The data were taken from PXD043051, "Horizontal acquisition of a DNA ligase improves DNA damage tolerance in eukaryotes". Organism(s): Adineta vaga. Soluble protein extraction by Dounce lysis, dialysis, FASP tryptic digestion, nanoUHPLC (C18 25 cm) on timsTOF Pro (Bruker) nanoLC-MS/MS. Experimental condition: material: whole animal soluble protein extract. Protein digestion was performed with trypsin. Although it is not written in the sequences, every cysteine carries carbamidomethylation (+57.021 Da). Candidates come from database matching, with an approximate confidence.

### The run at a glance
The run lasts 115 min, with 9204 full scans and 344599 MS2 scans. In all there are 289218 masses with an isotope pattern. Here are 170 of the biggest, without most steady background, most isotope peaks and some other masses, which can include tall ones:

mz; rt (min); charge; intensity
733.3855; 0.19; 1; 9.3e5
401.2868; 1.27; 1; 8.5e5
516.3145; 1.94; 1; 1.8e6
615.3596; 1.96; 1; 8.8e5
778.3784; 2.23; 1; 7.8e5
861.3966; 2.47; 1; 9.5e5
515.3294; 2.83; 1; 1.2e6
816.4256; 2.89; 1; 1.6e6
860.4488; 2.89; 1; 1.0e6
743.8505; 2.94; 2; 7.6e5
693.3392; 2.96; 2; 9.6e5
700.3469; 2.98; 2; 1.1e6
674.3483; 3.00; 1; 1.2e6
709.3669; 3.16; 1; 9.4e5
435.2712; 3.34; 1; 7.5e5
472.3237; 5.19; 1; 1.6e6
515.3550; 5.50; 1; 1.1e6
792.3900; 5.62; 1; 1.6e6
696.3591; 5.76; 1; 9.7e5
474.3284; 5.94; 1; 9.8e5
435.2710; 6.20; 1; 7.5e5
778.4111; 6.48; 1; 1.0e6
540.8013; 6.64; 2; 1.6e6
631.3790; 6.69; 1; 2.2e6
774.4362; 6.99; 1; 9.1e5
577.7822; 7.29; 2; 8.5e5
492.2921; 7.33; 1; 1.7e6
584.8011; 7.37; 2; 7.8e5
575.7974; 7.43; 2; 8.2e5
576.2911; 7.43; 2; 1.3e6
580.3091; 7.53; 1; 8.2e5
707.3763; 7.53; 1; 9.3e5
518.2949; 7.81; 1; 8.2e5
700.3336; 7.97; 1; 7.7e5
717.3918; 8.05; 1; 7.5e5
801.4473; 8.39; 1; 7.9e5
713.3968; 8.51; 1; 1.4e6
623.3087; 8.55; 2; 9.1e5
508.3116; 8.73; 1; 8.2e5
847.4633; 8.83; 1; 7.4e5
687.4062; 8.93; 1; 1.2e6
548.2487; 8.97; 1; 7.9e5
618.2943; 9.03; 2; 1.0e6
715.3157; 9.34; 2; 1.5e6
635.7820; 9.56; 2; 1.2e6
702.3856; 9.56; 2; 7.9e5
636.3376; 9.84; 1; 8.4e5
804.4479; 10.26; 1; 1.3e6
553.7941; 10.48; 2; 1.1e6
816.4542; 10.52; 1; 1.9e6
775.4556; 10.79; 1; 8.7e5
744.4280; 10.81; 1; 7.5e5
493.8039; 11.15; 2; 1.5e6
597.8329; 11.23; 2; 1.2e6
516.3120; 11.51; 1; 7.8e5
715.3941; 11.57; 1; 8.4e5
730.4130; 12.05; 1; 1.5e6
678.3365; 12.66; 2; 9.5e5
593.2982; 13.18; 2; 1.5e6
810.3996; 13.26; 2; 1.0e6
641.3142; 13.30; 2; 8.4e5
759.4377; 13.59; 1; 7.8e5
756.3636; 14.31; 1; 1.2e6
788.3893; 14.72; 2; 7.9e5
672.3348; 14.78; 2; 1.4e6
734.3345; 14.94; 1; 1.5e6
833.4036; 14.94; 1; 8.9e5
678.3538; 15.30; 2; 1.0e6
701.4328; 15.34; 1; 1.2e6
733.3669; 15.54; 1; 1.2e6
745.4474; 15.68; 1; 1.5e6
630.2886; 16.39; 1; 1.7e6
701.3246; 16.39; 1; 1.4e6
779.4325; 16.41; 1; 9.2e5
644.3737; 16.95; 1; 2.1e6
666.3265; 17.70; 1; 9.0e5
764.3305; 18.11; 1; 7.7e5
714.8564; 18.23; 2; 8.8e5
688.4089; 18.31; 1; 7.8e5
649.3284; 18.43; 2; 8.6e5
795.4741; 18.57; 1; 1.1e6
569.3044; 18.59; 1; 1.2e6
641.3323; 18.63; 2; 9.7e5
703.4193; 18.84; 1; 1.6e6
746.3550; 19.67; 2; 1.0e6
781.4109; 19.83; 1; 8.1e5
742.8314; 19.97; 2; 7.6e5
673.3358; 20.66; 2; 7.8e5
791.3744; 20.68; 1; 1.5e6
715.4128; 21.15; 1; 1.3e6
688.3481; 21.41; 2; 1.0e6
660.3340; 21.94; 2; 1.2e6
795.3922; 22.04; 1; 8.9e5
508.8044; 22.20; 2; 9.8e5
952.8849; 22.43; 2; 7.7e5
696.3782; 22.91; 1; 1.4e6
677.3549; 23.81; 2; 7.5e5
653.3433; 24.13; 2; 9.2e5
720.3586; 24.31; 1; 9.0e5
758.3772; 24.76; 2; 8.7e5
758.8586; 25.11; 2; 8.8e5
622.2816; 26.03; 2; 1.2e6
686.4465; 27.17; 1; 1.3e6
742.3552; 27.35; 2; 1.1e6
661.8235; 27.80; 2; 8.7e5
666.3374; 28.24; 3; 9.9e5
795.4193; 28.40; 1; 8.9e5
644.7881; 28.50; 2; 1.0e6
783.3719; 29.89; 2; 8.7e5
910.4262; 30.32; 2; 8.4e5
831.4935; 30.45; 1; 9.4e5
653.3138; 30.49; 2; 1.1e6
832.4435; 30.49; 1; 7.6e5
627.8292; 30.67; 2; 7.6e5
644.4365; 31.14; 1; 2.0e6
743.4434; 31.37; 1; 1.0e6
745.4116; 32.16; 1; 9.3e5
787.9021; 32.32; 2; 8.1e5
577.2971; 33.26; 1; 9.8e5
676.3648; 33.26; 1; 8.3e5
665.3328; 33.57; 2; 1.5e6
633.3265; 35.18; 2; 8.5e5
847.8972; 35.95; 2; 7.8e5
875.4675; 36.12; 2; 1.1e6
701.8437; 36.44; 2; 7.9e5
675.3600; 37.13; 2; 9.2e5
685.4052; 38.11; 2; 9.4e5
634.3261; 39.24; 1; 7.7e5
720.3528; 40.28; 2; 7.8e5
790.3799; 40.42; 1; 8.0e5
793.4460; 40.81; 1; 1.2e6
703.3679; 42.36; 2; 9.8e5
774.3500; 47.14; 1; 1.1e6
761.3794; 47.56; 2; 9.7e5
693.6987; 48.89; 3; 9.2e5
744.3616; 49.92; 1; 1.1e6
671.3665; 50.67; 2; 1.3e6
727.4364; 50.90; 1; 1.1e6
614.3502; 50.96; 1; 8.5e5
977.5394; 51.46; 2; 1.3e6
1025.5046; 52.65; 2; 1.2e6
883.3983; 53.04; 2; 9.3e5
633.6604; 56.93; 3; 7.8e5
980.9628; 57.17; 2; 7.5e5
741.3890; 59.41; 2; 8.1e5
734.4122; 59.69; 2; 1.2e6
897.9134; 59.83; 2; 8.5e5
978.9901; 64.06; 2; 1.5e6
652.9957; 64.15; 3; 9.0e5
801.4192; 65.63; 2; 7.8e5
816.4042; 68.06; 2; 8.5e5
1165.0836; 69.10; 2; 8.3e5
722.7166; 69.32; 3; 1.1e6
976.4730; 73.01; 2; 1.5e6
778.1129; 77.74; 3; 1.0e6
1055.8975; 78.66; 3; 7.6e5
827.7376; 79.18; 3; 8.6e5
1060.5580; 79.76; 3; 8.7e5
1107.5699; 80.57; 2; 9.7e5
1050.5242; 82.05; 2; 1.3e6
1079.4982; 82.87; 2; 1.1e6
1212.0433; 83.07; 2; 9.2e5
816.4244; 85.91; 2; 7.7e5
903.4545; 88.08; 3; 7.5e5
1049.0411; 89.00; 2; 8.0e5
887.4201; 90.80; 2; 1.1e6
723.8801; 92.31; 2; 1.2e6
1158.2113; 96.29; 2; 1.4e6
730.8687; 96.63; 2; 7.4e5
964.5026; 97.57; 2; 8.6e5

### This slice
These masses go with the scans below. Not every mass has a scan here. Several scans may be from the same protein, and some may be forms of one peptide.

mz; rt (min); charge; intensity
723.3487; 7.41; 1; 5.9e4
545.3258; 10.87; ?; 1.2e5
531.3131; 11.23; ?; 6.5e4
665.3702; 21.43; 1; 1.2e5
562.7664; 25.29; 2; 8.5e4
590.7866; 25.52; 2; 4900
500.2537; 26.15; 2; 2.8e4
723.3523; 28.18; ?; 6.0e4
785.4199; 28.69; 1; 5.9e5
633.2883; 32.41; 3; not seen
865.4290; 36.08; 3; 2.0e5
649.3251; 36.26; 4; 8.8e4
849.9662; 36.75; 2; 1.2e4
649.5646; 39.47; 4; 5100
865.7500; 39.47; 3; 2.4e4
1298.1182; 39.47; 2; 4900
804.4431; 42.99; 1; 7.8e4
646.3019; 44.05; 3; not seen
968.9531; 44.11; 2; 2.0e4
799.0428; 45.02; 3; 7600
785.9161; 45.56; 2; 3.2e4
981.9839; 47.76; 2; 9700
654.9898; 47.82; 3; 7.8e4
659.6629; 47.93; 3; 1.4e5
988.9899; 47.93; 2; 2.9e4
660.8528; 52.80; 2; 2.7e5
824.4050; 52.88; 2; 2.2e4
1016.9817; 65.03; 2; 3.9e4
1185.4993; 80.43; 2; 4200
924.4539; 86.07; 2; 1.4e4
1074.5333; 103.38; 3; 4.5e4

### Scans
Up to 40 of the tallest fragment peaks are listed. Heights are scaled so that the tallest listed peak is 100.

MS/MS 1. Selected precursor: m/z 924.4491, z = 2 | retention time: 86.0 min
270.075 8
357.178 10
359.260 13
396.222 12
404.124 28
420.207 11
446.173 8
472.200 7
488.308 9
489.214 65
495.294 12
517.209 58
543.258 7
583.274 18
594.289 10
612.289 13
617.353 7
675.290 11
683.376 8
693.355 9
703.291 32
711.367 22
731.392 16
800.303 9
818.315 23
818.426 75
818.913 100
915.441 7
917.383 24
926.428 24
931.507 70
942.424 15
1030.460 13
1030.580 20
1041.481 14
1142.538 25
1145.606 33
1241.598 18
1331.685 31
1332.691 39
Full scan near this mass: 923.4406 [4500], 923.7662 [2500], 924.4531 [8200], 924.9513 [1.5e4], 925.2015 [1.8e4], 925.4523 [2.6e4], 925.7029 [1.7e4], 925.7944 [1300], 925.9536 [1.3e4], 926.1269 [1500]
What it could be:
1. ACDGIWDVLSNEEVLK: confident
Marked peaks: 404.124: b4+, 446.173: int CDGI, 488.308: y4+, 489.214: a5+, 517.209: b5+, 617.353: y5+, 675.290: a6+, 703.291: b6+, 731.392: y6+, 800.303: b7-H2O+, 818.315: b7+, 818.426: y7+, 915.441: precursor-H2O++, 917.383: b8+, 931.507: y8+, 1030.460: b9+, 1030.580: y9+, 1145.606: y10+, 1331.685: y11+, 1332.691: y11+ iso1

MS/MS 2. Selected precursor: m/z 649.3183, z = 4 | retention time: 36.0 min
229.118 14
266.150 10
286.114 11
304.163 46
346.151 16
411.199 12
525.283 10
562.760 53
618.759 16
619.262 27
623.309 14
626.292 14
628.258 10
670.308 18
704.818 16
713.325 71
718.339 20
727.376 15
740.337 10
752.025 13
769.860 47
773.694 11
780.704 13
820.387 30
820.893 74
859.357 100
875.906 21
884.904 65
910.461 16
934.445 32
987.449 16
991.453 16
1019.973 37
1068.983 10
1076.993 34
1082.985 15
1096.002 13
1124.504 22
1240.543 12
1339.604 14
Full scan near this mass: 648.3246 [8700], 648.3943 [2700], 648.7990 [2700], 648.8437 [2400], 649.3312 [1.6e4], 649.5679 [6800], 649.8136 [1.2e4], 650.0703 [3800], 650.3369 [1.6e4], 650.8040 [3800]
What it could be:
1. AIASVNGNVETLSVDHKPNNDDER: confident
Marked peaks: 229.118: int VE, 286.114: int NGN, 304.163: y2+, 562.760: y9++, 623.309: y16+++, 704.818: y12-NH3++, 713.325: y12++, 718.339: y19+++, 727.376: b8+, 769.860: y13++, 820.387: y14++, 859.357: y7+, 875.906: y15-H2O++, 884.904: y15++, 934.445: y16++, 987.449: y8+, 991.453: y17++, 1019.973: y18++, 1076.993: y19++, 1124.504: y9+

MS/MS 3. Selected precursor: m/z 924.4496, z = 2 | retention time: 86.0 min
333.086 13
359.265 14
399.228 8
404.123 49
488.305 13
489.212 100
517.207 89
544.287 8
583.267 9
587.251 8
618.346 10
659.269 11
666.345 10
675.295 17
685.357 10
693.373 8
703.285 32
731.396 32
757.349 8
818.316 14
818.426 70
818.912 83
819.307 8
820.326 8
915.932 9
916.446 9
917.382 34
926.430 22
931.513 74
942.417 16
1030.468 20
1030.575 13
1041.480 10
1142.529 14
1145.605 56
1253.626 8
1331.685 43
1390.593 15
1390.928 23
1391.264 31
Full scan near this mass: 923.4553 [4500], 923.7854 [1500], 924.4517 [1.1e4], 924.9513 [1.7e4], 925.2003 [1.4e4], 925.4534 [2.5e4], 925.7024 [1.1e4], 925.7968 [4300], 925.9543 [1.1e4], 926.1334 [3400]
Same precursor as scan 1 and at about the same time. Shared peaks include that scan's b9+, y4+, y6+, y7+, y8+, y9+, y10+ and y11+.
What it could be:
1. ACDGIWDVLSNEEVLK: confident
Marked peaks: 333.086: int CDG, 359.265: y3+, 404.123: b4+, 488.305: y4+, 489.212: a5+, 517.207: b5+, 666.345: y11++, 675.295: a6+, 703.285: b6+, 731.396: y6+, 818.316: b7+, 818.426: y7+, 915.932: precursor-NH3++, 917.382: b8+, 931.513: y8+, 1030.468: b9+, 1030.575: y9+, 1145.605: y10+, 1331.685: y11+

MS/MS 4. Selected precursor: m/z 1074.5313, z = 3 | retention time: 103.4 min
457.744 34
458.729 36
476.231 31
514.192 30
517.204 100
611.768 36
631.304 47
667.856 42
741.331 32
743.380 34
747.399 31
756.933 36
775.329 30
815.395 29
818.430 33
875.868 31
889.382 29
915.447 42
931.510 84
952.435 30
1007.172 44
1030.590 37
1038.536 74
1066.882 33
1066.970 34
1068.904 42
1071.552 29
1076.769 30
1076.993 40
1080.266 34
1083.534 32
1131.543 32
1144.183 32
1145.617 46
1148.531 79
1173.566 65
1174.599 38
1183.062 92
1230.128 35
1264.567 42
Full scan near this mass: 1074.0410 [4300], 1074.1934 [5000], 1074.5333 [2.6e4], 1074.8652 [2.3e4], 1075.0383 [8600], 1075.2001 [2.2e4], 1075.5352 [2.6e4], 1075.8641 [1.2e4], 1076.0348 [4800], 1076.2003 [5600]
What it could be:
1. TINEN[Deamidated]WEFILIACDGIWDVLSNEEVLK: unlikely
2. TIN[Deamidated]ENWEFILIACDGIWDVLSNEEVLK: unlikely
Marked peaks, assuming the first: 457.744: y8-NH3++, 741.331: b6-H2O+, 818.430: y7+, 915.447: y16-H2O++, 931.510: y8+, 1030.590: y9+, 1145.617: y10+, 1148.531: b9+

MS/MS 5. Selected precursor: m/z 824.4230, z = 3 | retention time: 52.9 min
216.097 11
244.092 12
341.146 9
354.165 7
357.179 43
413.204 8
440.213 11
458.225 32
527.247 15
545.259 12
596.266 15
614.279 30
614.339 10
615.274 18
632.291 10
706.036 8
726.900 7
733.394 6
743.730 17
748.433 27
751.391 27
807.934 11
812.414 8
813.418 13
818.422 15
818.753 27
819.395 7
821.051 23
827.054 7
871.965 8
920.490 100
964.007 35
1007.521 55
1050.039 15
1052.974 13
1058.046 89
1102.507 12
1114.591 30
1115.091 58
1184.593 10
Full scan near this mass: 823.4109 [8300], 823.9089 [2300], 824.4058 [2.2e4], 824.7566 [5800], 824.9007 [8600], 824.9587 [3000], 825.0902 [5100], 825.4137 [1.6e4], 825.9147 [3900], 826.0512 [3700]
What it could be:
1. NEITSSSQIPSINTNHPSIIYR: probable
Marked peaks: 216.097: a2+, 244.092: b2+, 357.179: b3+, 440.213: b4-H2O+, 458.225: b4+, 527.247: b5-H2O+, 545.259: b5+, 614.279: b6-H2O+, 632.291: b6+, 748.433: y6+, 818.422: precursor-H2O+++, 818.753: precursor-NH3+++, 920.490: y16++, 964.007: y17++, 1007.521: y18++, 1058.046: y19++, 1114.591: y20++, 1115.091: y20++ iso1

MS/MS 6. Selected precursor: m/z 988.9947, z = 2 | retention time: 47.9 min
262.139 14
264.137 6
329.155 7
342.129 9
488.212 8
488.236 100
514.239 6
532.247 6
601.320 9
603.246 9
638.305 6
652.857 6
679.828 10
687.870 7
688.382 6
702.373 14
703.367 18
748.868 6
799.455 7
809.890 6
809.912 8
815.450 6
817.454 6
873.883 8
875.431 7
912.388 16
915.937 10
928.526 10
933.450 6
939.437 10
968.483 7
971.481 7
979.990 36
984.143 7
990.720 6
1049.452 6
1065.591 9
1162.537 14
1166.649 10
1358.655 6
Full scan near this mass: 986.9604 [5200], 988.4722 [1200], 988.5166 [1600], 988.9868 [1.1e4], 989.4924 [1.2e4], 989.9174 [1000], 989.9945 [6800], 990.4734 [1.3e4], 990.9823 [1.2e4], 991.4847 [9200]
What it could be:
1. INMEDAHTHLLTLPEDK: confident
Marked peaks: 262.139: y2+, 342.129: int PED, 488.212: b4+, 488.236: y4+, 601.320: y5+, 603.246: b5+, 638.305: b11++, 679.828: b12-H2O++, 687.870: y12++, 702.373: y6+, 809.912: y14++, 815.450: y7+, 875.431: y15++, 912.388: b8+, 915.937: b16++, 928.526: y8+, 979.990: precursor-H2O++, 1049.452: b9+, 1065.591: y9+, 1162.537: b10+, 1166.649: y10+, 1358.655: b12-H2O+

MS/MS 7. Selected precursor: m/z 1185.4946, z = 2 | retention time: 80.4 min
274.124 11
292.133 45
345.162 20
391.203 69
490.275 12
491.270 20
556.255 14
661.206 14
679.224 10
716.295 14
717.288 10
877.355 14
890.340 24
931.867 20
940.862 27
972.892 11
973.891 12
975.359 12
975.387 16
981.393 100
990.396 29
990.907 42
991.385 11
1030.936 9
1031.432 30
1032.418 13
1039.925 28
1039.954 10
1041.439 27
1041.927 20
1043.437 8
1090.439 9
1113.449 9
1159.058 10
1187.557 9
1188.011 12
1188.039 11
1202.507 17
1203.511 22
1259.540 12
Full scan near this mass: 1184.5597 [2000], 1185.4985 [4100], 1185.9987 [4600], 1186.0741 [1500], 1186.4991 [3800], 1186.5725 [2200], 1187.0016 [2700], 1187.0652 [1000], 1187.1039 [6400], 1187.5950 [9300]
What it could be:
1. CLAPNCQMGGLGCDNMTVVLC: confident
Marked peaks: 274.124: b2+, 292.133: y2+, 345.162: b3+, 391.203: y3+, 490.275: y4+, 556.255: b5+, 716.295: b6+, 975.387: b8+, 1032.418: b9+, 1202.507: b11+, 1203.511: b11+ iso1, 1259.540: b12+

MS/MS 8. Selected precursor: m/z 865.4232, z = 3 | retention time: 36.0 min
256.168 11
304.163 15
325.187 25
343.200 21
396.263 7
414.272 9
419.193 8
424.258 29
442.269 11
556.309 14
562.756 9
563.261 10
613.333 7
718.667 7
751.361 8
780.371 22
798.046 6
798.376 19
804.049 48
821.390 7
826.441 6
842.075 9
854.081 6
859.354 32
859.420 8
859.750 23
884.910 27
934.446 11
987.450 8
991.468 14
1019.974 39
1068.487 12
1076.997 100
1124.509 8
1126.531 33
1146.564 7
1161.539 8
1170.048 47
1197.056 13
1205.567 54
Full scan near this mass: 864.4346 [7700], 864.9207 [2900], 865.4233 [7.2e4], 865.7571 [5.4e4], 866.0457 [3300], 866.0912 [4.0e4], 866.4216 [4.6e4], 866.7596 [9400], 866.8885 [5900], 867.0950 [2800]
Same neutral mass as scan 2, at another charge and at about the same time. The peaks in common include scan 2's y8+, y9+, y9++, y15++, y16++, y17++, y18++ and y19++.
What it could be:
1. AIASVNGNVETLSVDHKPNNDDER: confident
Marked peaks: 256.168: b3+, 304.163: y2+, 325.187: b4-H2O+, 343.200: b4+, 414.272: a5+, 419.193: y3+, 424.258: b5-H2O+, 442.269: b5+, 556.309: b6+, 562.756: y9++, 563.261: y9++ iso1, 613.333: b7+, 780.371: y21+++, 804.049: y22+++, 826.441: b9+, 859.354: y7+, 859.420: precursor-H2O+++, 859.750: precursor-NH3+++, 884.910: y15++, 934.446: y16++, 987.450: y8+, 991.468: y17++, 1019.974: y18++, 1068.487: y19-NH3++, 1076.997: y19++, 1124.509: y9+, 1126.531: y20++, 1161.539: y21-NH3++, 1170.048: y21++, 1197.056: y22-NH3++, 1205.567: y22++

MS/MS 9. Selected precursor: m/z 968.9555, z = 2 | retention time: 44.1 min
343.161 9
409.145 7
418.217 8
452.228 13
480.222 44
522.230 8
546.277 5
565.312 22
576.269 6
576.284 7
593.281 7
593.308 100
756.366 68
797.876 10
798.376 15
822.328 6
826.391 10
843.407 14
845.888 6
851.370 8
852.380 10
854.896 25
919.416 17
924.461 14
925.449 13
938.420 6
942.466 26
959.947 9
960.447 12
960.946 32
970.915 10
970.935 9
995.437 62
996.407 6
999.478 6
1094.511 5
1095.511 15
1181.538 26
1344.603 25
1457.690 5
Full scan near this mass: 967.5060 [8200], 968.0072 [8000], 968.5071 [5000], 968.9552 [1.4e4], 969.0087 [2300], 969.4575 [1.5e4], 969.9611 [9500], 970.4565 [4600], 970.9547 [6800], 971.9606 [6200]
What it could be:
1. VENHIYSVGSSSMQGWR: possible
2. VENHLYSVGSSSMQGWR: possible
The I/L forms fit the peaks equally well.
Marked peaks, assuming the first: 343.161: b3+, 418.217: y3+, 452.228: a4+, 480.222: b4+, 546.277: y4+, 565.312: a5+, 576.284: b5-NH3+, 593.308: b5+, 756.366: b6+, 797.876: y14++, 798.376: y14++ iso1, 843.407: b7+, 845.888: y15-H2O++, 851.370: y7+, 854.896: y15++, 919.416: y16++, 924.461: b8-H2O+, 925.449: b8-NH3+, 938.420: y8+, 942.466: b8+, 959.947: precursor-H2O++, 960.447: precursor-NH3++, 995.437: y9+, 999.478: b9+, 1094.511: y10+, 1181.538: y11+, 1344.603: y12+, 1457.690: y13+

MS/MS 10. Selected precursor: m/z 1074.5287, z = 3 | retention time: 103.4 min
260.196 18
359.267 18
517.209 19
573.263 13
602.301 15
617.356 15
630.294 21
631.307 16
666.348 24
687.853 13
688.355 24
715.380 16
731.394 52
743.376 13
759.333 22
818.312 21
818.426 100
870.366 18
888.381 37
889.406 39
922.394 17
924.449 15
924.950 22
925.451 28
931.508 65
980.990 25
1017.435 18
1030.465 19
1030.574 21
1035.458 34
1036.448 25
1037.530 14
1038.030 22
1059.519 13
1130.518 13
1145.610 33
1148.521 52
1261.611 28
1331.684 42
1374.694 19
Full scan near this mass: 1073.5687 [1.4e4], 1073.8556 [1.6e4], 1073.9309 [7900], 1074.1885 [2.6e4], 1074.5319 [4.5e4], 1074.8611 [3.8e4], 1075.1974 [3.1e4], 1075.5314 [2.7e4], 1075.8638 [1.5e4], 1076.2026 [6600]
Compared with scan 3, the neutral mass is about 1373.68 Da heavier. Recurring here: scan 3's y3+, y6+, y7+, y8+, y9+, y10+, y11+ and y11++.
What it could be:
1. TINEN[Deamidated]WEFILIACDGIWDVLSNEEVLK: possible
2. TIN[Deamidated]ENWEFILIACDGIWDVLSNEEVLK: possible
Too few site-determining ions to place the modification firmly.
Marked peaks, assuming the first: 260.196: y2+, 359.267: y3+, 617.356: y5+, 666.348: y11++, 731.394: y6+, 759.333: b6+, 818.426: y7+, 870.366: b7-H2O+, 888.381: b7+, 924.449: y16++, 924.950: y16++ iso1, 925.451: y16++ iso2, 931.508: y8+, 980.990: y17++, 1017.435: b8-H2O+, 1030.574: y9+, 1037.530: y18++, 1038.030: y18++ iso1, 1130.518: b9-H2O+, 1145.610: y10+, 1148.521: b9+, 1261.611: b10+, 1331.684: y11+, 1374.694: b11+

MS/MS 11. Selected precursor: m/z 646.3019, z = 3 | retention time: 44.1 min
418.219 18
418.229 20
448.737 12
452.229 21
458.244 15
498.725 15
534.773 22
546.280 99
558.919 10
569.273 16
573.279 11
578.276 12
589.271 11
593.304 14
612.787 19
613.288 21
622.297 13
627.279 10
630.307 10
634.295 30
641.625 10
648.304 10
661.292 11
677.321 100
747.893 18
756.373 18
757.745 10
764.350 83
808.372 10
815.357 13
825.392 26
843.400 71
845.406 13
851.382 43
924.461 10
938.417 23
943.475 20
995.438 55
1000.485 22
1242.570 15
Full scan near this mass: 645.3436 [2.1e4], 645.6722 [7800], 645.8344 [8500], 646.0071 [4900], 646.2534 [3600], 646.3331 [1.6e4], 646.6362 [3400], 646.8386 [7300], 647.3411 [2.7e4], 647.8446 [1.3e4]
What it could be:
1. VENHIYSVGSSSMQGWR: possible
2. VENHLYSVGSSSMQGWR: possible
The I/L forms fit the peaks equally well.
Marked peaks, assuming the first: 418.219: y3+, 546.280: y4+, 578.276: b11-H2O++, 593.304: b5+, 677.321: y5+, 756.373: b6+, 764.350: y6+, 825.392: b7-H2O+, 843.400: b7+, 851.382: y7+, 924.461: b8-H2O+, 938.417: y8+, 995.438: y9+, 1242.570: b12-H2O+

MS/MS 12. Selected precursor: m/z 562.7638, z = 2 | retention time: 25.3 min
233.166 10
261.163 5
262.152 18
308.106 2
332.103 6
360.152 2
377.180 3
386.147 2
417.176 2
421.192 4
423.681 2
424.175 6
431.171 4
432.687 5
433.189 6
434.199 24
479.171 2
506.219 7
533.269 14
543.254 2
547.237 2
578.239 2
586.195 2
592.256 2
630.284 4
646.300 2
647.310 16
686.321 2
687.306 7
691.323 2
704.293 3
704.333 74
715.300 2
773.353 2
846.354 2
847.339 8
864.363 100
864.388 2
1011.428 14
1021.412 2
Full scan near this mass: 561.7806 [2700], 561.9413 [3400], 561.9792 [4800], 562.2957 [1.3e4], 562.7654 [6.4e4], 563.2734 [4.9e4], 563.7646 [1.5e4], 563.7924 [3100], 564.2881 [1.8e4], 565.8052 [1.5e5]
What it could be:
1. LFCGNVGDSR: confident
Marked peaks: 233.166: a2+, 261.163: b2+, 262.152: y2+, 308.106: int FC, 332.103: int CGN, 360.152: y3-NH3+, 377.180: y3+, 417.176: y4-NH3+, 421.192: b3+, 423.681: y8-H2O++, 424.175: y8-NH3++, 431.171: int CGNV, 432.687: y8++, 434.199: y4+, 479.171: int FCGN, 506.219: y9++, 533.269: y5+, 592.256: b5+, 630.284: y6-NH3+, 647.310: y6+, 686.321: y7-H2O+, 687.306: y7-NH3+, 691.323: b6+, 704.333: y7+, 846.354: b8-NH3+, 847.339: y8-NH3+, 864.363: y8+, 1011.428: y9+

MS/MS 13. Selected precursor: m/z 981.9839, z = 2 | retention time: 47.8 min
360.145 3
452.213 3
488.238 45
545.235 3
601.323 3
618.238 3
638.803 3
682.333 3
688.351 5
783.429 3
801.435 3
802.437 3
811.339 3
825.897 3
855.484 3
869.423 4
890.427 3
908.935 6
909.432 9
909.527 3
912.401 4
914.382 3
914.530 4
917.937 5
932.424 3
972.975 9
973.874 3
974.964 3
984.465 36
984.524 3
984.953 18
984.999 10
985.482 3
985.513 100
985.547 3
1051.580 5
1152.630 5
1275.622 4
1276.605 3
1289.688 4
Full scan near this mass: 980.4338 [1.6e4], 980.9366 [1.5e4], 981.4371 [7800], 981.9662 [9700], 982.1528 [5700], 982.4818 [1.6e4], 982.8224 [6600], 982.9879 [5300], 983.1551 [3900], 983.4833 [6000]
What it could be:
1. INMEDAHTHILSLPEDK: confident
Marked peaks: 488.238: y4+, 601.323: y5+, 688.351: y6+, 783.429: y7-H2O+, 801.435: y7+, 811.339: b7+, 908.935: b16++, 909.432: b16++ iso1, 912.401: b8+, 914.530: y8+, 972.975: precursor-H2O++, 1051.580: y9+, 1152.630: y10+, 1275.622: b11+, 1289.688: y11+

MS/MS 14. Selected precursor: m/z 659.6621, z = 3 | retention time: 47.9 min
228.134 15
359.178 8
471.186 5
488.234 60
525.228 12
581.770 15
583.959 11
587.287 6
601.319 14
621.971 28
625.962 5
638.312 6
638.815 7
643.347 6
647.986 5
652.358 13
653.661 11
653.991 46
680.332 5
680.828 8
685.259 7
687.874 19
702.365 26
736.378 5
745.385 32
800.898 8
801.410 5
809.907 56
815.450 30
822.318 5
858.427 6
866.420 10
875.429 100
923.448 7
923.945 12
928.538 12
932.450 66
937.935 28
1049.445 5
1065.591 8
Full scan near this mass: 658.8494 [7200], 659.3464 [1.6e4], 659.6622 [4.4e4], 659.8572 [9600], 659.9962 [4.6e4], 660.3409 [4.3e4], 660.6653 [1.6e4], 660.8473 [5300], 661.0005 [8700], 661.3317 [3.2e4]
The same neutral mass as scan 6, in a different charge state and at about the same time. Recurring here: scan 6's y5+, y6+, y7+, y8+, y9+, y12++, y14++ and y15++.
What it could be:
1. INMEDAHTHLLTLPEDK: confident
Marked peaks: 228.134: b2+, 359.178: b3+, 471.186: b4-NH3+, 488.234: y4+, 525.228: b9++, 581.770: b10++, 583.959: y15+++, 601.319: y5+, 621.971: y16+++, 638.312: b11++, 638.815: b11++ iso1, 643.347: y11-H2O++, 652.358: y11++, 653.661: precursor-H2O+++, 653.991: precursor-NH3+++, 687.874: y12++, 702.365: y6+, 736.378: b13-H2O++, 745.385: b13++, 800.898: y14-H2O++, 809.907: y14++, 815.450: y7+, 858.427: b15++, 866.420: y15-H2O++, 875.429: y15++, 923.448: y16-H2O++, 923.945: y16-NH3++, 928.538: y8+, 932.450: y16++, 1049.445: b9+, 1065.591: y9+

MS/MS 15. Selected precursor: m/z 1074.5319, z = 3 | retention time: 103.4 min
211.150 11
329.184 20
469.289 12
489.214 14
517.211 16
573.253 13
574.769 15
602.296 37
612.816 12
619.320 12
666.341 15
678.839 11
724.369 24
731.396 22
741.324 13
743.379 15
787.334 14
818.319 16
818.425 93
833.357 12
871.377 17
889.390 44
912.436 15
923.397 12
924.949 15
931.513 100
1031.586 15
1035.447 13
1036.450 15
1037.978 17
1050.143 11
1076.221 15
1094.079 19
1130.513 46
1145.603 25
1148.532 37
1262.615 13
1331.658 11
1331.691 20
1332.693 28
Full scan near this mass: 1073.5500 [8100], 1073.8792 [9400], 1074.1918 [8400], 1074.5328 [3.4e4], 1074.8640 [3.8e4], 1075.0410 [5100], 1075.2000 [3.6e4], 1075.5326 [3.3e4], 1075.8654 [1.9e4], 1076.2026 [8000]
Compared with scan 3, this peptide measures about 1373.69 Da heavier. The peaks in common include that scan's y6+, y7+, y8+, y10+, y11+ and y11++.
What it could be:
1. TINEN[Deamidated]WEFILIACDGIWDVLSNEEVLK: probable
Marked peaks: 329.184: b3+, 573.253: b5+, 666.341: y11++, 731.396: y6+, 741.324: b6-H2O+, 818.425: y7+, 931.513: y8+, 1035.447: b8+, 1036.450: b8+ iso1, 1094.079: y19++, 1130.513: b9-H2O+, 1145.603: y10+, 1148.532: b9+, 1331.691: y11+, 1332.693: y11+ iso1

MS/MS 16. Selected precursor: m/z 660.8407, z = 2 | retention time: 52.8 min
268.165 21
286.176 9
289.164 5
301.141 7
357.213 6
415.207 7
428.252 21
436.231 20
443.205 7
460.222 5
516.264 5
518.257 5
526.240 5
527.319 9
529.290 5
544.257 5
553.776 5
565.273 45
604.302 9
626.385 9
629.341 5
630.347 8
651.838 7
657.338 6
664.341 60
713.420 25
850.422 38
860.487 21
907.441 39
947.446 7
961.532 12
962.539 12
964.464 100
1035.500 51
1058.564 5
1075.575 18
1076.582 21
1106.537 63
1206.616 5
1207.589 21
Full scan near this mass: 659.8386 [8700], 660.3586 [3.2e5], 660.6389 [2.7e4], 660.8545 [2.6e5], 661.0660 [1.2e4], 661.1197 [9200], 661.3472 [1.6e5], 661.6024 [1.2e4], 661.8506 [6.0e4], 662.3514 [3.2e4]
What it could be:
1. ITAAGGWVEFNR: confident
Marked peaks: 268.165: b3-H2O+, 286.176: b3+, 289.164: y2+, 357.213: b4+, 436.231: y3+, 518.257: y9++, 553.776: y10++, 565.273: y4+, 604.302: y11++, 629.341: a7+, 651.838: precursor-H2O++, 657.338: b7+, 664.341: y5+, 850.422: y6+, 907.441: y7+, 947.446: y8-NH3+, 964.464: y8+, 1035.500: y9+, 1106.537: y10+, 1207.589: y11+
Likely also present: IMNTFSVVPSPK (2+), giving 428.252: y4+, 460.222: b4+, 527.319: y5+, 626.385: y6+, 713.420: y7+, 860.487: y8+, 961.532: y9+, 1075.575: y10+, 1206.616: y11+

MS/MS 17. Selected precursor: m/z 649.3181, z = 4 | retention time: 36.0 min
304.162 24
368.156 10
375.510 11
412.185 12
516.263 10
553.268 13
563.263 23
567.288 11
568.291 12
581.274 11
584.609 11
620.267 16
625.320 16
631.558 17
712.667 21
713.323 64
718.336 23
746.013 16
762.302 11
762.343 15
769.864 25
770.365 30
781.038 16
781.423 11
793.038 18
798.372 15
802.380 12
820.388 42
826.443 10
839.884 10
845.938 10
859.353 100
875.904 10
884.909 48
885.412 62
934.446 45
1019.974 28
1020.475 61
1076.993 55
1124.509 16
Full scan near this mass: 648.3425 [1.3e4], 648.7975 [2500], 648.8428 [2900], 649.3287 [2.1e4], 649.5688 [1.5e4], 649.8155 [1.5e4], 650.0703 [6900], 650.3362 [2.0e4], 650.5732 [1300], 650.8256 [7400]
The same precursor as scan 2 and at about the same time. Shared peaks include that scan's y12++, y13++, y14++, y15++, y16++, y18++, y19++ and y19+++.
What it could be:
1. AIASVNGNVETLSVDHKPNNDDER: confident
Marked peaks: 304.162: y2+, 375.510: y9+++, 620.267: y10++, 631.558: y23++++, 713.323: y12++, 718.336: y19+++, 762.302: y6+, 769.864: y13++, 770.365: y13++ iso1, 820.388: y14++, 826.443: b9+, 859.353: y7+, 875.904: y15-H2O++, 884.909: y15++, 885.412: y15++ iso1, 934.446: y16++, 1019.974: y18++, 1020.475: y18++ iso1, 1076.993: y19++, 1124.509: y9+

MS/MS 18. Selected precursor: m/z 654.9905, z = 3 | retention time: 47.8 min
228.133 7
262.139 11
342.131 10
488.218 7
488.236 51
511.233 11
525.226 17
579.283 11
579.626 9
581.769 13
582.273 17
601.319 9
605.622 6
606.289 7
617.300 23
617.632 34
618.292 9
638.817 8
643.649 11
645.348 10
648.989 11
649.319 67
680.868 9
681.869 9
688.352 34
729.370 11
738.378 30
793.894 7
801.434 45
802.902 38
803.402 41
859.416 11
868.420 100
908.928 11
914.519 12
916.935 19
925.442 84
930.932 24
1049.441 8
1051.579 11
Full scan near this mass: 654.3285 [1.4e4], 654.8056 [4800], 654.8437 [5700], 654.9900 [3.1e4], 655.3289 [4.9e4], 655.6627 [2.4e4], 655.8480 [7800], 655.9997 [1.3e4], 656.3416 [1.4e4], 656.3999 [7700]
Same neutral mass as scan 13, at another charge and at about the same time. Shared peaks include scan 13's b16++, y4+, y5+, y6+, y7+, y8+ and y9+.
What it could be:
1. INMEDAHTHILSLPEDK: confident
Marked peaks: 228.133: b2+, 262.139: y2+, 342.131: int PED, 488.218: b4+, 488.236: y4+, 525.226: b9++, 579.283: y15+++, 581.769: b10++, 582.273: b10++ iso1, 601.319: y5+, 617.300: y16+++, 617.632: y16+++ iso1, 645.348: y11++, 648.989: precursor-H2O+++, 649.319: precursor-NH3+++, 680.868: y12++, 688.352: y6+, 729.370: b13-H2O++, 793.894: y14-H2O++, 801.434: y7+, 802.902: y14++, 803.402: y14++ iso1, 859.416: y15-H2O++, 868.420: y15++, 908.928: b16++, 914.519: y8+, 916.935: y16-NH3++, 925.442: y16++, 1049.441: b9+, 1051.579: y9+

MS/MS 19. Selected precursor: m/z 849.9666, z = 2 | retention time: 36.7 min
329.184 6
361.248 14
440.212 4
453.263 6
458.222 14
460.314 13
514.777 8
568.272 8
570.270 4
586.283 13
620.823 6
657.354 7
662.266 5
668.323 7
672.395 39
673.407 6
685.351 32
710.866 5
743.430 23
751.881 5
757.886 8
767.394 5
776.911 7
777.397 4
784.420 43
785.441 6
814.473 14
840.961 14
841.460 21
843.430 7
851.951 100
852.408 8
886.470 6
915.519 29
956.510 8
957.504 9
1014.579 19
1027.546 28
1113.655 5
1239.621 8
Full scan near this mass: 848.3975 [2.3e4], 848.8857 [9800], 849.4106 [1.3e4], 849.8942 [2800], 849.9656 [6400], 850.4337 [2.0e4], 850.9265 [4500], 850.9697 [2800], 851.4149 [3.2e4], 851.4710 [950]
What it could be: no peptide assigned

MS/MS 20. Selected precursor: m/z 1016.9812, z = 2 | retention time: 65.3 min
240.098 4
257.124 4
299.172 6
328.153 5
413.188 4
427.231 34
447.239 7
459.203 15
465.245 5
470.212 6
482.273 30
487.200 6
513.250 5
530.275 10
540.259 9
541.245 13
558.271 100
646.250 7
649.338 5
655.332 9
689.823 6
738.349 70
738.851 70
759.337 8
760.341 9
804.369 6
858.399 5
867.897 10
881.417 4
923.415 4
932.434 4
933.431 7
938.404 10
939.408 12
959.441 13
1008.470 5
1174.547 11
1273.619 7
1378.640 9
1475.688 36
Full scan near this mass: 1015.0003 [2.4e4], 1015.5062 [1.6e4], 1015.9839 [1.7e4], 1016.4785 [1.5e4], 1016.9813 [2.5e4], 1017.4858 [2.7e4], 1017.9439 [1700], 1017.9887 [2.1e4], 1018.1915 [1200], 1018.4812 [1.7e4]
What it could be:
1. VAQQMPPETICEELMTR: probable
Marked peaks: 257.124: int QQ, 299.172: b3+, 328.153: int PET, 427.231: b4+, 459.203: int AQQM, 530.275: a5+, 540.259: b5-H2O+, 541.245: b5-NH3+, 558.271: b5+, 649.338: y5+, 689.823: y11++, 738.349: y12++, 738.851: y12++ iso1, 867.897: y14++, 881.417: b8+, 923.415: y15-NH3++, 938.404: y7+, 939.408: y7+ iso1, 1008.470: precursor-NH3++, 1378.640: y11+, 1475.688: y12+

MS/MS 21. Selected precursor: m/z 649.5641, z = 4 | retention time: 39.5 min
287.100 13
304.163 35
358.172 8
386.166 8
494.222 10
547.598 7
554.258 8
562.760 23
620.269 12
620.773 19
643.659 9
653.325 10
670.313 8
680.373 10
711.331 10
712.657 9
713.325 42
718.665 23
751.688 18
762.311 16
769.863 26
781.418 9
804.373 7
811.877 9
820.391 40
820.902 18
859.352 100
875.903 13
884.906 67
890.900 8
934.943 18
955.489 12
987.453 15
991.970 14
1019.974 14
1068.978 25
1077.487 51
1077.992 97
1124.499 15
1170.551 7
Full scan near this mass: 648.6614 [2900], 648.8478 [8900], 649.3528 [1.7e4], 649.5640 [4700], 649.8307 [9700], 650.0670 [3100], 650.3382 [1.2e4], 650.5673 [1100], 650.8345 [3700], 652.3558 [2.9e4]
Relative to scan 8, the neutral mass is about 0.98 Da heavier. Recurring here: scan 8's y2+, y7+, y8+, y9+, y9++, y15++ and y18++. Moved by the same mass, divided by the ion's charge: that scan's y19++ to 1077.487, y21++ to 1170.551, y22+++ to 804.373.
What it could be:
1. AIASVN[Deamidated]GNVETLSVDHKPNNDDER: probable
Marked peaks: 287.100: int N[Deamidated]GN, 304.163: y2+, 386.166: int VN[Deamidated]GN, 494.222: y8++, 562.760: y9++, 620.269: y10++, 711.331: b8-NH3+, 713.325: y12++, 718.665: y19+++, 751.688: y20+++, 762.311: y6+, 769.863: y13++, 804.373: y22+++, 811.877: y14-NH3++, 820.391: y14++, 859.352: y7+, 875.903: y15-H2O++, 884.906: y15++, 987.453: y8+, 1019.974: y18++, 1068.978: y19-NH3++, 1077.487: y19++, 1077.992: y19++ iso1, 1124.499: y9+, 1170.551: y21++

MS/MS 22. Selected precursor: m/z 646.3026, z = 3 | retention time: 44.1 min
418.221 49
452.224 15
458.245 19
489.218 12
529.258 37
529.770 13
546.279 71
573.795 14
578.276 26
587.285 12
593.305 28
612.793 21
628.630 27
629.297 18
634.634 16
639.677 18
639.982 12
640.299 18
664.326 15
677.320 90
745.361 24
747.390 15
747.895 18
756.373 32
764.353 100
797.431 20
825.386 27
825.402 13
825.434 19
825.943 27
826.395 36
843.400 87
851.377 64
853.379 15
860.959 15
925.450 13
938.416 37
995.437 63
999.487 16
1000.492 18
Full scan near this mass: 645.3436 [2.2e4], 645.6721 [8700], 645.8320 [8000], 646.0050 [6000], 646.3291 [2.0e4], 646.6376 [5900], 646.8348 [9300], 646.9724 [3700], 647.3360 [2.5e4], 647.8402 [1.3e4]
What it could be:
1. VENHIYSVGSSSMQGWR: possible
2. VENHLYSVGSSSMQGWR: possible
The I/L forms fit the peaks equally well.
Marked peaks, assuming the first: 418.221: y3+, 489.218: y9-H2O++, 529.258: y4-NH3+, 546.279: y4+, 578.276: b11-H2O++, 587.285: b11++, 593.305: b5+, 640.299: precursor-H2O+++, 677.320: y5+, 756.373: b6+, 764.353: y6+, 825.386: b7-H2O+, 843.400: b7+, 851.377: y7+, 925.450: b8-NH3+, 938.416: y8+, 995.437: y9+, 999.487: b9+, 1000.492: b9+ iso1

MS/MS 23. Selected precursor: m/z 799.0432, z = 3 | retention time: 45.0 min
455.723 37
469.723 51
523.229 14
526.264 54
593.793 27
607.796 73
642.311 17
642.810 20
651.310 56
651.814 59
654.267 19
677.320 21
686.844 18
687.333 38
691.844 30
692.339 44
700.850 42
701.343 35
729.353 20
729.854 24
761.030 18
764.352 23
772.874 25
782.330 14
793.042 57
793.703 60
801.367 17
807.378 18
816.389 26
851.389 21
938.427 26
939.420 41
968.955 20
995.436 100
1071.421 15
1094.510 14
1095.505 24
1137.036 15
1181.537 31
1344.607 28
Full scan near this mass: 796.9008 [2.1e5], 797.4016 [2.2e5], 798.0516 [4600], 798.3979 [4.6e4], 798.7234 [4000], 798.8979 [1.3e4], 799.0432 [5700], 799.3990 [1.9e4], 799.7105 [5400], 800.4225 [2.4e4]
What it could be:
1. DSQKVENHIYSVGSSSMQGWR: possible
2. DSQKVENHLYSVGSSSMQGWR: possible
The I/L forms fit the peaks equally well.
Marked peaks, assuming the first: 469.723: b8++, 526.264: b9++, 607.796: b10++, 642.311: b11-H2O++, 642.810: b11-H2O++ iso1, 651.310: b11++, 651.814: b11++ iso1, 677.320: y5+, 687.333: b6+, 691.844: b12-H2O++, 692.339: b12-NH3++, 700.850: b12++, 729.353: b13++, 729.854: b13++ iso1, 764.352: y6+, 772.874: b14++, 793.042: precursor-H2O+++, 801.367: b7+, 807.378: b15-H2O++, 816.389: b15++, 851.389: y7+, 938.427: b8+, 968.955: y17++, 995.436: y9+, 1094.510: y10+, 1181.537: y11+, 1344.607: y12+

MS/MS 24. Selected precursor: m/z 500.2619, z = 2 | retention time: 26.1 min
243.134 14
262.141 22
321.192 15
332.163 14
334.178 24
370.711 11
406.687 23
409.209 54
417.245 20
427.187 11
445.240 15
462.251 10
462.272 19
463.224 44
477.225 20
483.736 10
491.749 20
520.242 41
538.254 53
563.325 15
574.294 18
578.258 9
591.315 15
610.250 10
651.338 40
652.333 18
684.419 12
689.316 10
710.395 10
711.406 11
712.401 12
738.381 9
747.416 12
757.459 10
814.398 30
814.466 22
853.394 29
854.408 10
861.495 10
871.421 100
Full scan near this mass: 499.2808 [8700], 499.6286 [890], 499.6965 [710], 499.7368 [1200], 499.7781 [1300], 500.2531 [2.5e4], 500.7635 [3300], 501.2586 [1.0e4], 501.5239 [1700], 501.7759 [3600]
What it could be:
1. KGYLEFDK: confident
Marked peaks: 243.134: int LE, 262.141: y2+, 321.192: a3+, 332.163: b3-NH3+, 334.178: int GYL, 409.209: y3+, 445.240: b4-NH3+, 462.272: b4+, 491.749: precursor-NH3++, 520.242: y4-H2O+, 538.254: y4+, 574.294: b5-NH3+, 591.315: b5+, 651.338: y5+, 738.381: b6+, 814.398: y6+, 871.421: y7+

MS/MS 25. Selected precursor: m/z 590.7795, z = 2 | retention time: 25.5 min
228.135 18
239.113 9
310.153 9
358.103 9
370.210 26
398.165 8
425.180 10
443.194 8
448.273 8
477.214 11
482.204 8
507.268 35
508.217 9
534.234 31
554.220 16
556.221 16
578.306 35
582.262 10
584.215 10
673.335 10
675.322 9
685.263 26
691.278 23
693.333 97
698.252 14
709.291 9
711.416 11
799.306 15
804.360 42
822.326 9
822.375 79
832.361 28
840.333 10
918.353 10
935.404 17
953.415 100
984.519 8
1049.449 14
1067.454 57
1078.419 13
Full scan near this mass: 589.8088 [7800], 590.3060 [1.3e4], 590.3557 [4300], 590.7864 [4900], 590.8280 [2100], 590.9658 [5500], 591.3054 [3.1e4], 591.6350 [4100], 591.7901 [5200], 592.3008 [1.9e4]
Relative to scan 18, the neutral mass is about 782.41 Da lighter. The peaks in common include scan 18's b2+ and b9+. Shifted by that mass, divided by the ion's charge: scan 18's y15++ to 477.214 (y8++ here), y16++ to 534.234 (y9++ here).
What it could be:
1. INMEDAHTHI: likely
2. INMEDAHTHL: unlikely
The I/L forms fit the peaks equally well.
Marked peaks, assuming the first: 228.135: b2+, 239.113: int HT, 310.153: int AHT, 370.210: y3+, 425.180: int DAHT, 477.214: y8++, 507.268: y4+, 534.234: y9++, 578.306: y5+, 582.262: precursor-NH3++, 675.322: y6-H2O+, 693.333: y6+, 804.360: y7-H2O+, 822.375: y7+, 935.404: y8-H2O+, 953.415: y8+, 1049.449: b9+, 1067.454: y9+

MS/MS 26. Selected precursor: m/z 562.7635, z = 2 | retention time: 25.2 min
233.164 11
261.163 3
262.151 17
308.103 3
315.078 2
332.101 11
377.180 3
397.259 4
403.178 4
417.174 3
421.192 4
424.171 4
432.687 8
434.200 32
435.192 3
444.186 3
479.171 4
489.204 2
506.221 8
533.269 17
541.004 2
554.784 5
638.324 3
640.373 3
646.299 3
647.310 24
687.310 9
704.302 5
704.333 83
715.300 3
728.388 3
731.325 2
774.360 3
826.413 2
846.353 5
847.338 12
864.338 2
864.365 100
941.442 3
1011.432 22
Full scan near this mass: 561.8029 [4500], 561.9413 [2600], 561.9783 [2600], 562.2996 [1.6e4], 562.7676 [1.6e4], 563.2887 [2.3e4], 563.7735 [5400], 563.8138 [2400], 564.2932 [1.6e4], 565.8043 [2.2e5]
The same precursor as scan 12 and at about the same time. Shared peaks include that scan's y4+, y5+, y6+, y7+, y8+, y8++, y9+ and y9++.
What it could be:
1. LFCGNVGDSR: confident
Marked peaks: 233.164: a2+, 261.163: b2+, 262.151: y2+, 332.101: int CGN, 377.180: y3+, 403.178: b3-H2O+, 417.174: y4-NH3+, 421.192: b3+, 424.171: y8-NH3++, 432.687: y8++, 434.200: y4+, 479.171: int FCGN, 506.221: y9++, 533.269: y5+, 647.310: y6+, 687.310: y7-NH3+, 704.333: y7+, 731.325: b7-NH3+, 846.353: b8-NH3+, 847.338: y8-NH3+, 864.365: y8+, 1011.432: y9+

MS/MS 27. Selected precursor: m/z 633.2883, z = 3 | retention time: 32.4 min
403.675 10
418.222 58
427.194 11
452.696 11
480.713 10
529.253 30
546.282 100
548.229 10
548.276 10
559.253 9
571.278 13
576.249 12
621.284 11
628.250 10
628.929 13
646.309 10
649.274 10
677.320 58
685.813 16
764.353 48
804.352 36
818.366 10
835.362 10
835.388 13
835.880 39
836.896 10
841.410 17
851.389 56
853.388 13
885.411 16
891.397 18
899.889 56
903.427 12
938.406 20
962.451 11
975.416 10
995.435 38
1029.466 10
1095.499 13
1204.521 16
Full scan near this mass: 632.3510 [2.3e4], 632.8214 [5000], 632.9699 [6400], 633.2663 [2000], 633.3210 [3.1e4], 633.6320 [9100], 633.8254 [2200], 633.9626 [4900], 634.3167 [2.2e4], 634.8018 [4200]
What it could be:
1. VENQT[Dehydrated]YSVGSSSMQGWR: possible
2. VENQTYS[Dehydrated]VGSSSMQGWR: unlikely
3. VE[Dehydrated]NQTYSVGSSSMQGWR: unlikely
Too few site-determining ions to place the modification firmly.
Marked peaks, assuming the first: 418.222: y3+, 529.253: y4-NH3+, 546.282: y4+, 677.320: y5+, 764.353: y6+, 804.352: b7+, 835.362: y15++, 851.389: y7+, 885.411: b8-H2O+, 891.397: y16-NH3++, 899.889: y16++, 903.427: b8+, 938.406: y8+, 995.435: y9+, 1029.466: b10-H2O+, 1204.521: b12-NH3+

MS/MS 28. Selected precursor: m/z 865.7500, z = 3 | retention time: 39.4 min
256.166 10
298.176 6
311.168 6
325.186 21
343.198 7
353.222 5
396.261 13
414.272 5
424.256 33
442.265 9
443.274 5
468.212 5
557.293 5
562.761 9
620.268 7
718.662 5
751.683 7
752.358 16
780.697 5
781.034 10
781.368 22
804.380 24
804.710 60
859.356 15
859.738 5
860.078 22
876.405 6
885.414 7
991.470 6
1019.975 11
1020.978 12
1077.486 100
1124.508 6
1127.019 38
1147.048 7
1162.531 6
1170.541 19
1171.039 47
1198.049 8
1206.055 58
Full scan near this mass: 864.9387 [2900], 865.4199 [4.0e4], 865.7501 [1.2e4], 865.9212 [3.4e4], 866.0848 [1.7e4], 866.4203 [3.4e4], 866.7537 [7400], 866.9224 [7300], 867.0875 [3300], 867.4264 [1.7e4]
The same neutral mass as scan 21, in a different charge state and at about the same time. The peaks in common include that scan's y7+, y9+, y9++, y10++, y18++, y19++ and y21++.
What it could be:
1. AIASVN[Deamidated]GNVETLSVDHKPNNDDER: probable
Marked peaks: 256.166: b3+, 325.186: b4-H2O+, 343.198: b4+, 414.272: a5+, 424.256: b5-H2O+, 442.265: b5+, 557.293: b6+, 562.761: y9++, 620.268: y10++, 780.697: y21+++, 781.034: y21+++ iso1, 781.368: y21+++ iso2, 859.356: y7+, 859.738: precursor-H2O+++, 860.078: precursor-NH3+++, 876.405: y15-NH3++, 991.470: y17++, 1019.975: y18++, 1077.486: y19++, 1124.508: y9+, 1127.019: y20++, 1170.541: y21++, 1171.039: y21++ iso1, 1206.055: y22++

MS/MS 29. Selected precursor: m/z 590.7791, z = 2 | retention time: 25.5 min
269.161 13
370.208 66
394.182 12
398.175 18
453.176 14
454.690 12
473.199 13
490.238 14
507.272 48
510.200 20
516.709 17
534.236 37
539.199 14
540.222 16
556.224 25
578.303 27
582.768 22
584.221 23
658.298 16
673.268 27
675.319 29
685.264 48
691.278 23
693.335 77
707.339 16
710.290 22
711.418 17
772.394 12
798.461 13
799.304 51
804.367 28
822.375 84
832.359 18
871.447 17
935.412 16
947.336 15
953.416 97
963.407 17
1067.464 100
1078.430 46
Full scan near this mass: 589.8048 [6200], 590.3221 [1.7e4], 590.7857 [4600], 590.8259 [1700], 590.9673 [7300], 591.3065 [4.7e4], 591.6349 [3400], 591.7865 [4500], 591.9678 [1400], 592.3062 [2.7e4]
What it could be:
1. INMEDAHTHI: likely
2. INMEDAHTHL: unlikely
The I/L forms fit the peaks equally well.
Marked peaks, assuming the first: 269.161: y2+, 370.208: y3+, 453.176: int EDAH, 507.272: y4+, 516.709: b9-NH3++, 534.236: y9++, 578.303: y5+, 675.319: y6-H2O+, 693.335: y6+, 804.367: y7-H2O+, 822.375: y7+, 935.412: y8-H2O+, 953.416: y8+, 1067.464: y9+

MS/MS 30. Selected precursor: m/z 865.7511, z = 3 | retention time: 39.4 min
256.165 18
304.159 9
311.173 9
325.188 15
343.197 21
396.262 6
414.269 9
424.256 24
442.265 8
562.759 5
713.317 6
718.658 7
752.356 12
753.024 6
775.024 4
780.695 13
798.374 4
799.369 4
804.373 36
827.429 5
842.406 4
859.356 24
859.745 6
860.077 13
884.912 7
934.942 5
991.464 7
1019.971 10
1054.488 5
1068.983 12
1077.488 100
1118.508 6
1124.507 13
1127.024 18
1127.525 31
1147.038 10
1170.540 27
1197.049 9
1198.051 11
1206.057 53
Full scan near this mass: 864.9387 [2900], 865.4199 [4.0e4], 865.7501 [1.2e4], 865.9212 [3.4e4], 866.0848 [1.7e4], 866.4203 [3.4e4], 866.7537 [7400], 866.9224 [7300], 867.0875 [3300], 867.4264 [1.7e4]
Same precursor as scan 28 and at about the same time. Shared peaks include that scan's y9++, y17++, y18++, y19++, y20++, y21++, y21+++ and y22++.
What it could be:
1. AIASVN[Deamidated]GNVETLSVDHKPNNDDER: probable
Marked peaks: 256.165: b3+, 304.159: y2+, 325.188: b4-H2O+, 343.197: b4+, 414.269: a5+, 424.256: b5-H2O+, 442.265: b5+, 562.759: y9++, 713.317: y12++, 780.695: y21+++, 804.373: y22+++, 827.429: b9+, 859.356: y7+, 859.745: precursor-H2O+++, 860.077: precursor-NH3+++, 884.912: y15++, 991.464: y17++, 1019.971: y18++, 1068.983: y19-NH3++, 1077.488: y19++, 1118.508: y20-NH3++, 1124.507: y9+, 1127.024: y20++, 1127.525: y20++ iso1, 1170.540: y21++, 1197.049: y22-H2O++, 1206.057: y22++

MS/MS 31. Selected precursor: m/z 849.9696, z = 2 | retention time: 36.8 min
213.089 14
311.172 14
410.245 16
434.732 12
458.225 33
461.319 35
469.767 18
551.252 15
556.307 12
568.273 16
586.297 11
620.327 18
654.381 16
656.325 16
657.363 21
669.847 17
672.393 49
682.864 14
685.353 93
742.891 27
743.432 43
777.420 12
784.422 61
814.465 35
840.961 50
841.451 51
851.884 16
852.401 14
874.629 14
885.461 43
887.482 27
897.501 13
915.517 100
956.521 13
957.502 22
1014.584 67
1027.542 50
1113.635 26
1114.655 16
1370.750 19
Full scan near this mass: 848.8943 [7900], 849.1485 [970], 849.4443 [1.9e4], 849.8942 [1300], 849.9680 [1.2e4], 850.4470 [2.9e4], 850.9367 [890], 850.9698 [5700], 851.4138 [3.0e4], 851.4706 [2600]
What it could be: none found

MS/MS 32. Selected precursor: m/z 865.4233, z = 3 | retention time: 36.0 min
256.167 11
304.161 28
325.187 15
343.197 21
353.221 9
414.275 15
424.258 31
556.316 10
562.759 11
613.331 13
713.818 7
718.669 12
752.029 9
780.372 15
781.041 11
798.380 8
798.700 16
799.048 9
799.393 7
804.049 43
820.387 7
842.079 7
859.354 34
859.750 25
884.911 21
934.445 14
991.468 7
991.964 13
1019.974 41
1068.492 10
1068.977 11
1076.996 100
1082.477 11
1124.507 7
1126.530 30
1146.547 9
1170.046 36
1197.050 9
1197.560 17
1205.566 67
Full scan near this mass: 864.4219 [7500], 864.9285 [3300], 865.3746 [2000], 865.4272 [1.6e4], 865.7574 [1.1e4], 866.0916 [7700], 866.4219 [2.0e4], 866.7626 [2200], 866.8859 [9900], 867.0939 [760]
Same precursor as scan 8 and at about the same time. Recurring here: that scan's y17++, y18++, y19++, y20++, y21++, y21+++, y22++ and y22+++.
What it could be:
1. AIASVNGNVETLSVDHKPNNDDER: confident
Marked peaks: 256.167: b3+, 304.161: y2+, 325.187: b4-H2O+, 343.197: b4+, 424.258: b5-H2O+, 562.759: y9++, 613.331: b7+, 780.372: y21+++, 804.049: y22+++, 820.387: y14++, 859.354: y7+, 859.750: precursor-NH3+++, 884.911: y15++, 934.445: y16++, 991.468: y17++, 991.964: y17++ iso1, 1019.974: y18++, 1068.492: y19-NH3++, 1076.996: y19++, 1124.507: y9+, 1126.530: y20++, 1170.046: y21++, 1197.050: y22-NH3++, 1197.560: y22-NH3++ iso1, 1205.566: y22++

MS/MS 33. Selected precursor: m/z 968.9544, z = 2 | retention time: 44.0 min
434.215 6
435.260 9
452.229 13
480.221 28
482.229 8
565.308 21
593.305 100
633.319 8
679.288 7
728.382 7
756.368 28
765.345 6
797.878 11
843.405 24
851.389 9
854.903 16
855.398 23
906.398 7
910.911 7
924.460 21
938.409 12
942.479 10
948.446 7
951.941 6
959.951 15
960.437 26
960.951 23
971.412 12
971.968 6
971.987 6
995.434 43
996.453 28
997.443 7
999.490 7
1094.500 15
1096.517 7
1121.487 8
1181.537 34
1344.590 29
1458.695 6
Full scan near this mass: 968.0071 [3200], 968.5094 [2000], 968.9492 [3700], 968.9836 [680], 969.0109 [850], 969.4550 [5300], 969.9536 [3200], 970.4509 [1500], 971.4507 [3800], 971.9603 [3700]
What it could be:
1. VENHIYSVGSSSMQGWR: possible
2. VENHLYSVGSSSMQGWR: possible
The I/L forms fit the peaks equally well.
Marked peaks, assuming the first: 452.229: a4+, 480.221: b4+, 565.308: a5+, 593.305: b5+, 756.368: b6+, 797.878: y14++, 843.405: b7+, 851.389: y7+, 854.903: y15++, 855.398: y15++ iso1, 910.911: y16-NH3++, 924.460: b8-H2O+, 938.409: y8+, 942.479: b8+, 959.951: precursor-H2O++, 960.437: precursor-NH3++, 995.434: y9+, 999.490: b9+, 1094.500: y10+, 1181.537: y11+, 1344.590: y12+

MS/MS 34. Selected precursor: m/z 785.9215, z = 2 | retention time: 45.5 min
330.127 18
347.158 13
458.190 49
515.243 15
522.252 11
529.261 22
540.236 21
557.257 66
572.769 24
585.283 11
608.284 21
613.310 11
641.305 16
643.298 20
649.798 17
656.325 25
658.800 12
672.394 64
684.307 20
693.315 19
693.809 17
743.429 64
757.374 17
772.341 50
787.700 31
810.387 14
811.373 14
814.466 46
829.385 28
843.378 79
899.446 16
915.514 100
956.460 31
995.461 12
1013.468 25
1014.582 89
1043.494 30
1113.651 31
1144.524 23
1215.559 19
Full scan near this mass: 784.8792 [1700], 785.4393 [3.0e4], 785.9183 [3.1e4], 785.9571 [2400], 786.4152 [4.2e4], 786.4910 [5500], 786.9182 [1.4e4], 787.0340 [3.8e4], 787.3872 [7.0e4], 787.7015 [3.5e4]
What it could be:
1. AEEQVVTAAP[Oxidation]DVVVK: likely
Marked peaks: 330.127: b3+, 458.190: b4+, 529.261: a5+, 557.257: b5+, 656.325: b6+, 672.394: y6+, 743.429: y7+, 757.374: b7+, 814.466: y8+, 899.446: b9+, 915.514: y9+, 995.461: b10-NH3+, 1014.582: y10+, 1113.651: y11+

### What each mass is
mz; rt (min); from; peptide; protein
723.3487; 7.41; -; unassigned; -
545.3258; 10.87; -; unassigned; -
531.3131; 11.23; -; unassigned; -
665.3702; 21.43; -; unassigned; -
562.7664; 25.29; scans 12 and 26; LFCGNVGDSR; a variant or close relative of protein-serine/threonine phosphatase (A0A815FWV8)
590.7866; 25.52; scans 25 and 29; INMEDAHTHI (I or L uncertain); protein-serine/threonine phosphatase (A0A815FWV8)
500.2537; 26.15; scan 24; KGYLEFDK; protein-serine/threonine phosphatase (A0A815FWV8)
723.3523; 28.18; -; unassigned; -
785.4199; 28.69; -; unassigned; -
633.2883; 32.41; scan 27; VENQT[Dehydrated]YSVGSSSMQGWR (site uncertain); a variant or close relative of protein-serine/threonine phosphatase (A0A815FWV8)
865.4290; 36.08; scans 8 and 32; AIASVNGNVETLSVDHKPNNDDER; protein-serine/threonine phosphatase (A0A815FWV8)
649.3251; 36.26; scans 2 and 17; AIASVNGNVETLSVDHKPNNDDER; protein-serine/threonine phosphatase (A0A815FWV8)
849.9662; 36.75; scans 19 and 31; unassigned; -
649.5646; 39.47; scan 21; AIASVN[Deamidated]GNVETLSVDHKPNNDDER; protein-serine/threonine phosphatase (A0A815FWV8)
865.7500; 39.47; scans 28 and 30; AIASVN[Deamidated]GNVETLSVDHKPNNDDER; protein-serine/threonine phosphatase (A0A815FWV8)
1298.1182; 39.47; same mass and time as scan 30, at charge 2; AIASVN[Deamidated]GNVETLSVDHKPNNDDER; protein-serine/threonine phosphatase (A0A815FWV8)
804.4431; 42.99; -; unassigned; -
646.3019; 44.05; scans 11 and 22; VENHIYSVGSSSMQGWR (I or L uncertain); protein-serine/threonine phosphatase (A0A815FWV8)
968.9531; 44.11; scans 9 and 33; VENHIYSVGSSSMQGWR (I or L uncertain); protein-serine/threonine phosphatase (A0A815FWV8)
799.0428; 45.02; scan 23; DSQKVENHIYSVGSSSMQGWR (I or L uncertain); protein-serine/threonine phosphatase (A0A815FWV8)
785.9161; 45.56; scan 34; AEEQVVTAAP[Oxidation]DVVVK (uncertain); a variant or close relative of protein-serine/threonine phosphatase (A0A815FWV8), if the peptide is right
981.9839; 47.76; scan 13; INMEDAHTHILSLPEDK; a variant or close relative of protein-serine/threonine phosphatase (A0A815FWV8)
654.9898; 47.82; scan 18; INMEDAHTHILSLPEDK; a variant or close relative of protein-serine/threonine phosphatase (A0A815FWV8)
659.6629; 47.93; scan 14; INMEDAHTHLLTLPEDK; a variant or close relative of protein-serine/threonine phosphatase (A0A815FWV8)
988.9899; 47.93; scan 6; INMEDAHTHLLTLPEDK; a variant or close relative of protein-serine/threonine phosphatase (A0A815FWV8)
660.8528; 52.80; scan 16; ITAAGGWVEFNR; protein-serine/threonine phosphatase (A0A815FWV8)
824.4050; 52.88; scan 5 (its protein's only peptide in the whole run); NEITSSSQIPSINTNHPSIIYR; Uncharacterized protein (A0A814JS62) (rests on one peptide)
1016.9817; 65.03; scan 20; VAQQMPPETICEELMTR; protein-serine/threonine phosphatase (A0A815FWV8)
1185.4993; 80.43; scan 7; CLAPNCQMGGLGCDNMTVVLC; protein-serine/threonine phosphatase (A0A815FWV8)
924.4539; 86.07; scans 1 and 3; ACDGIWDVLSNEEVLK; protein-serine/threonine phosphatase (A0A815FWV8)
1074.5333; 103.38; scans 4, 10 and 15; TINEN[Deamidated]WEFILIACDGIWDVLSNEEVLK; a variant or close relative of protein-serine/threonine phosphatase (A0A815FWV8)

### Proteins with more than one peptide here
- Scans 1, 2, 3, 6, 7, 8, 9, 10, 11, 12, 13, 14, 15, 16, 17, 18, 20, 21, 22, 23, 24, 25, 26, 27, 28, 29, 30, 32 and 33: 14 peptides of protein-serine/threonine phosphatase (EDS130_LOCUS32186, A0A815FWV8, Adineta ricciae) or of its close relatives. Scans 4 and 34 may belong here too.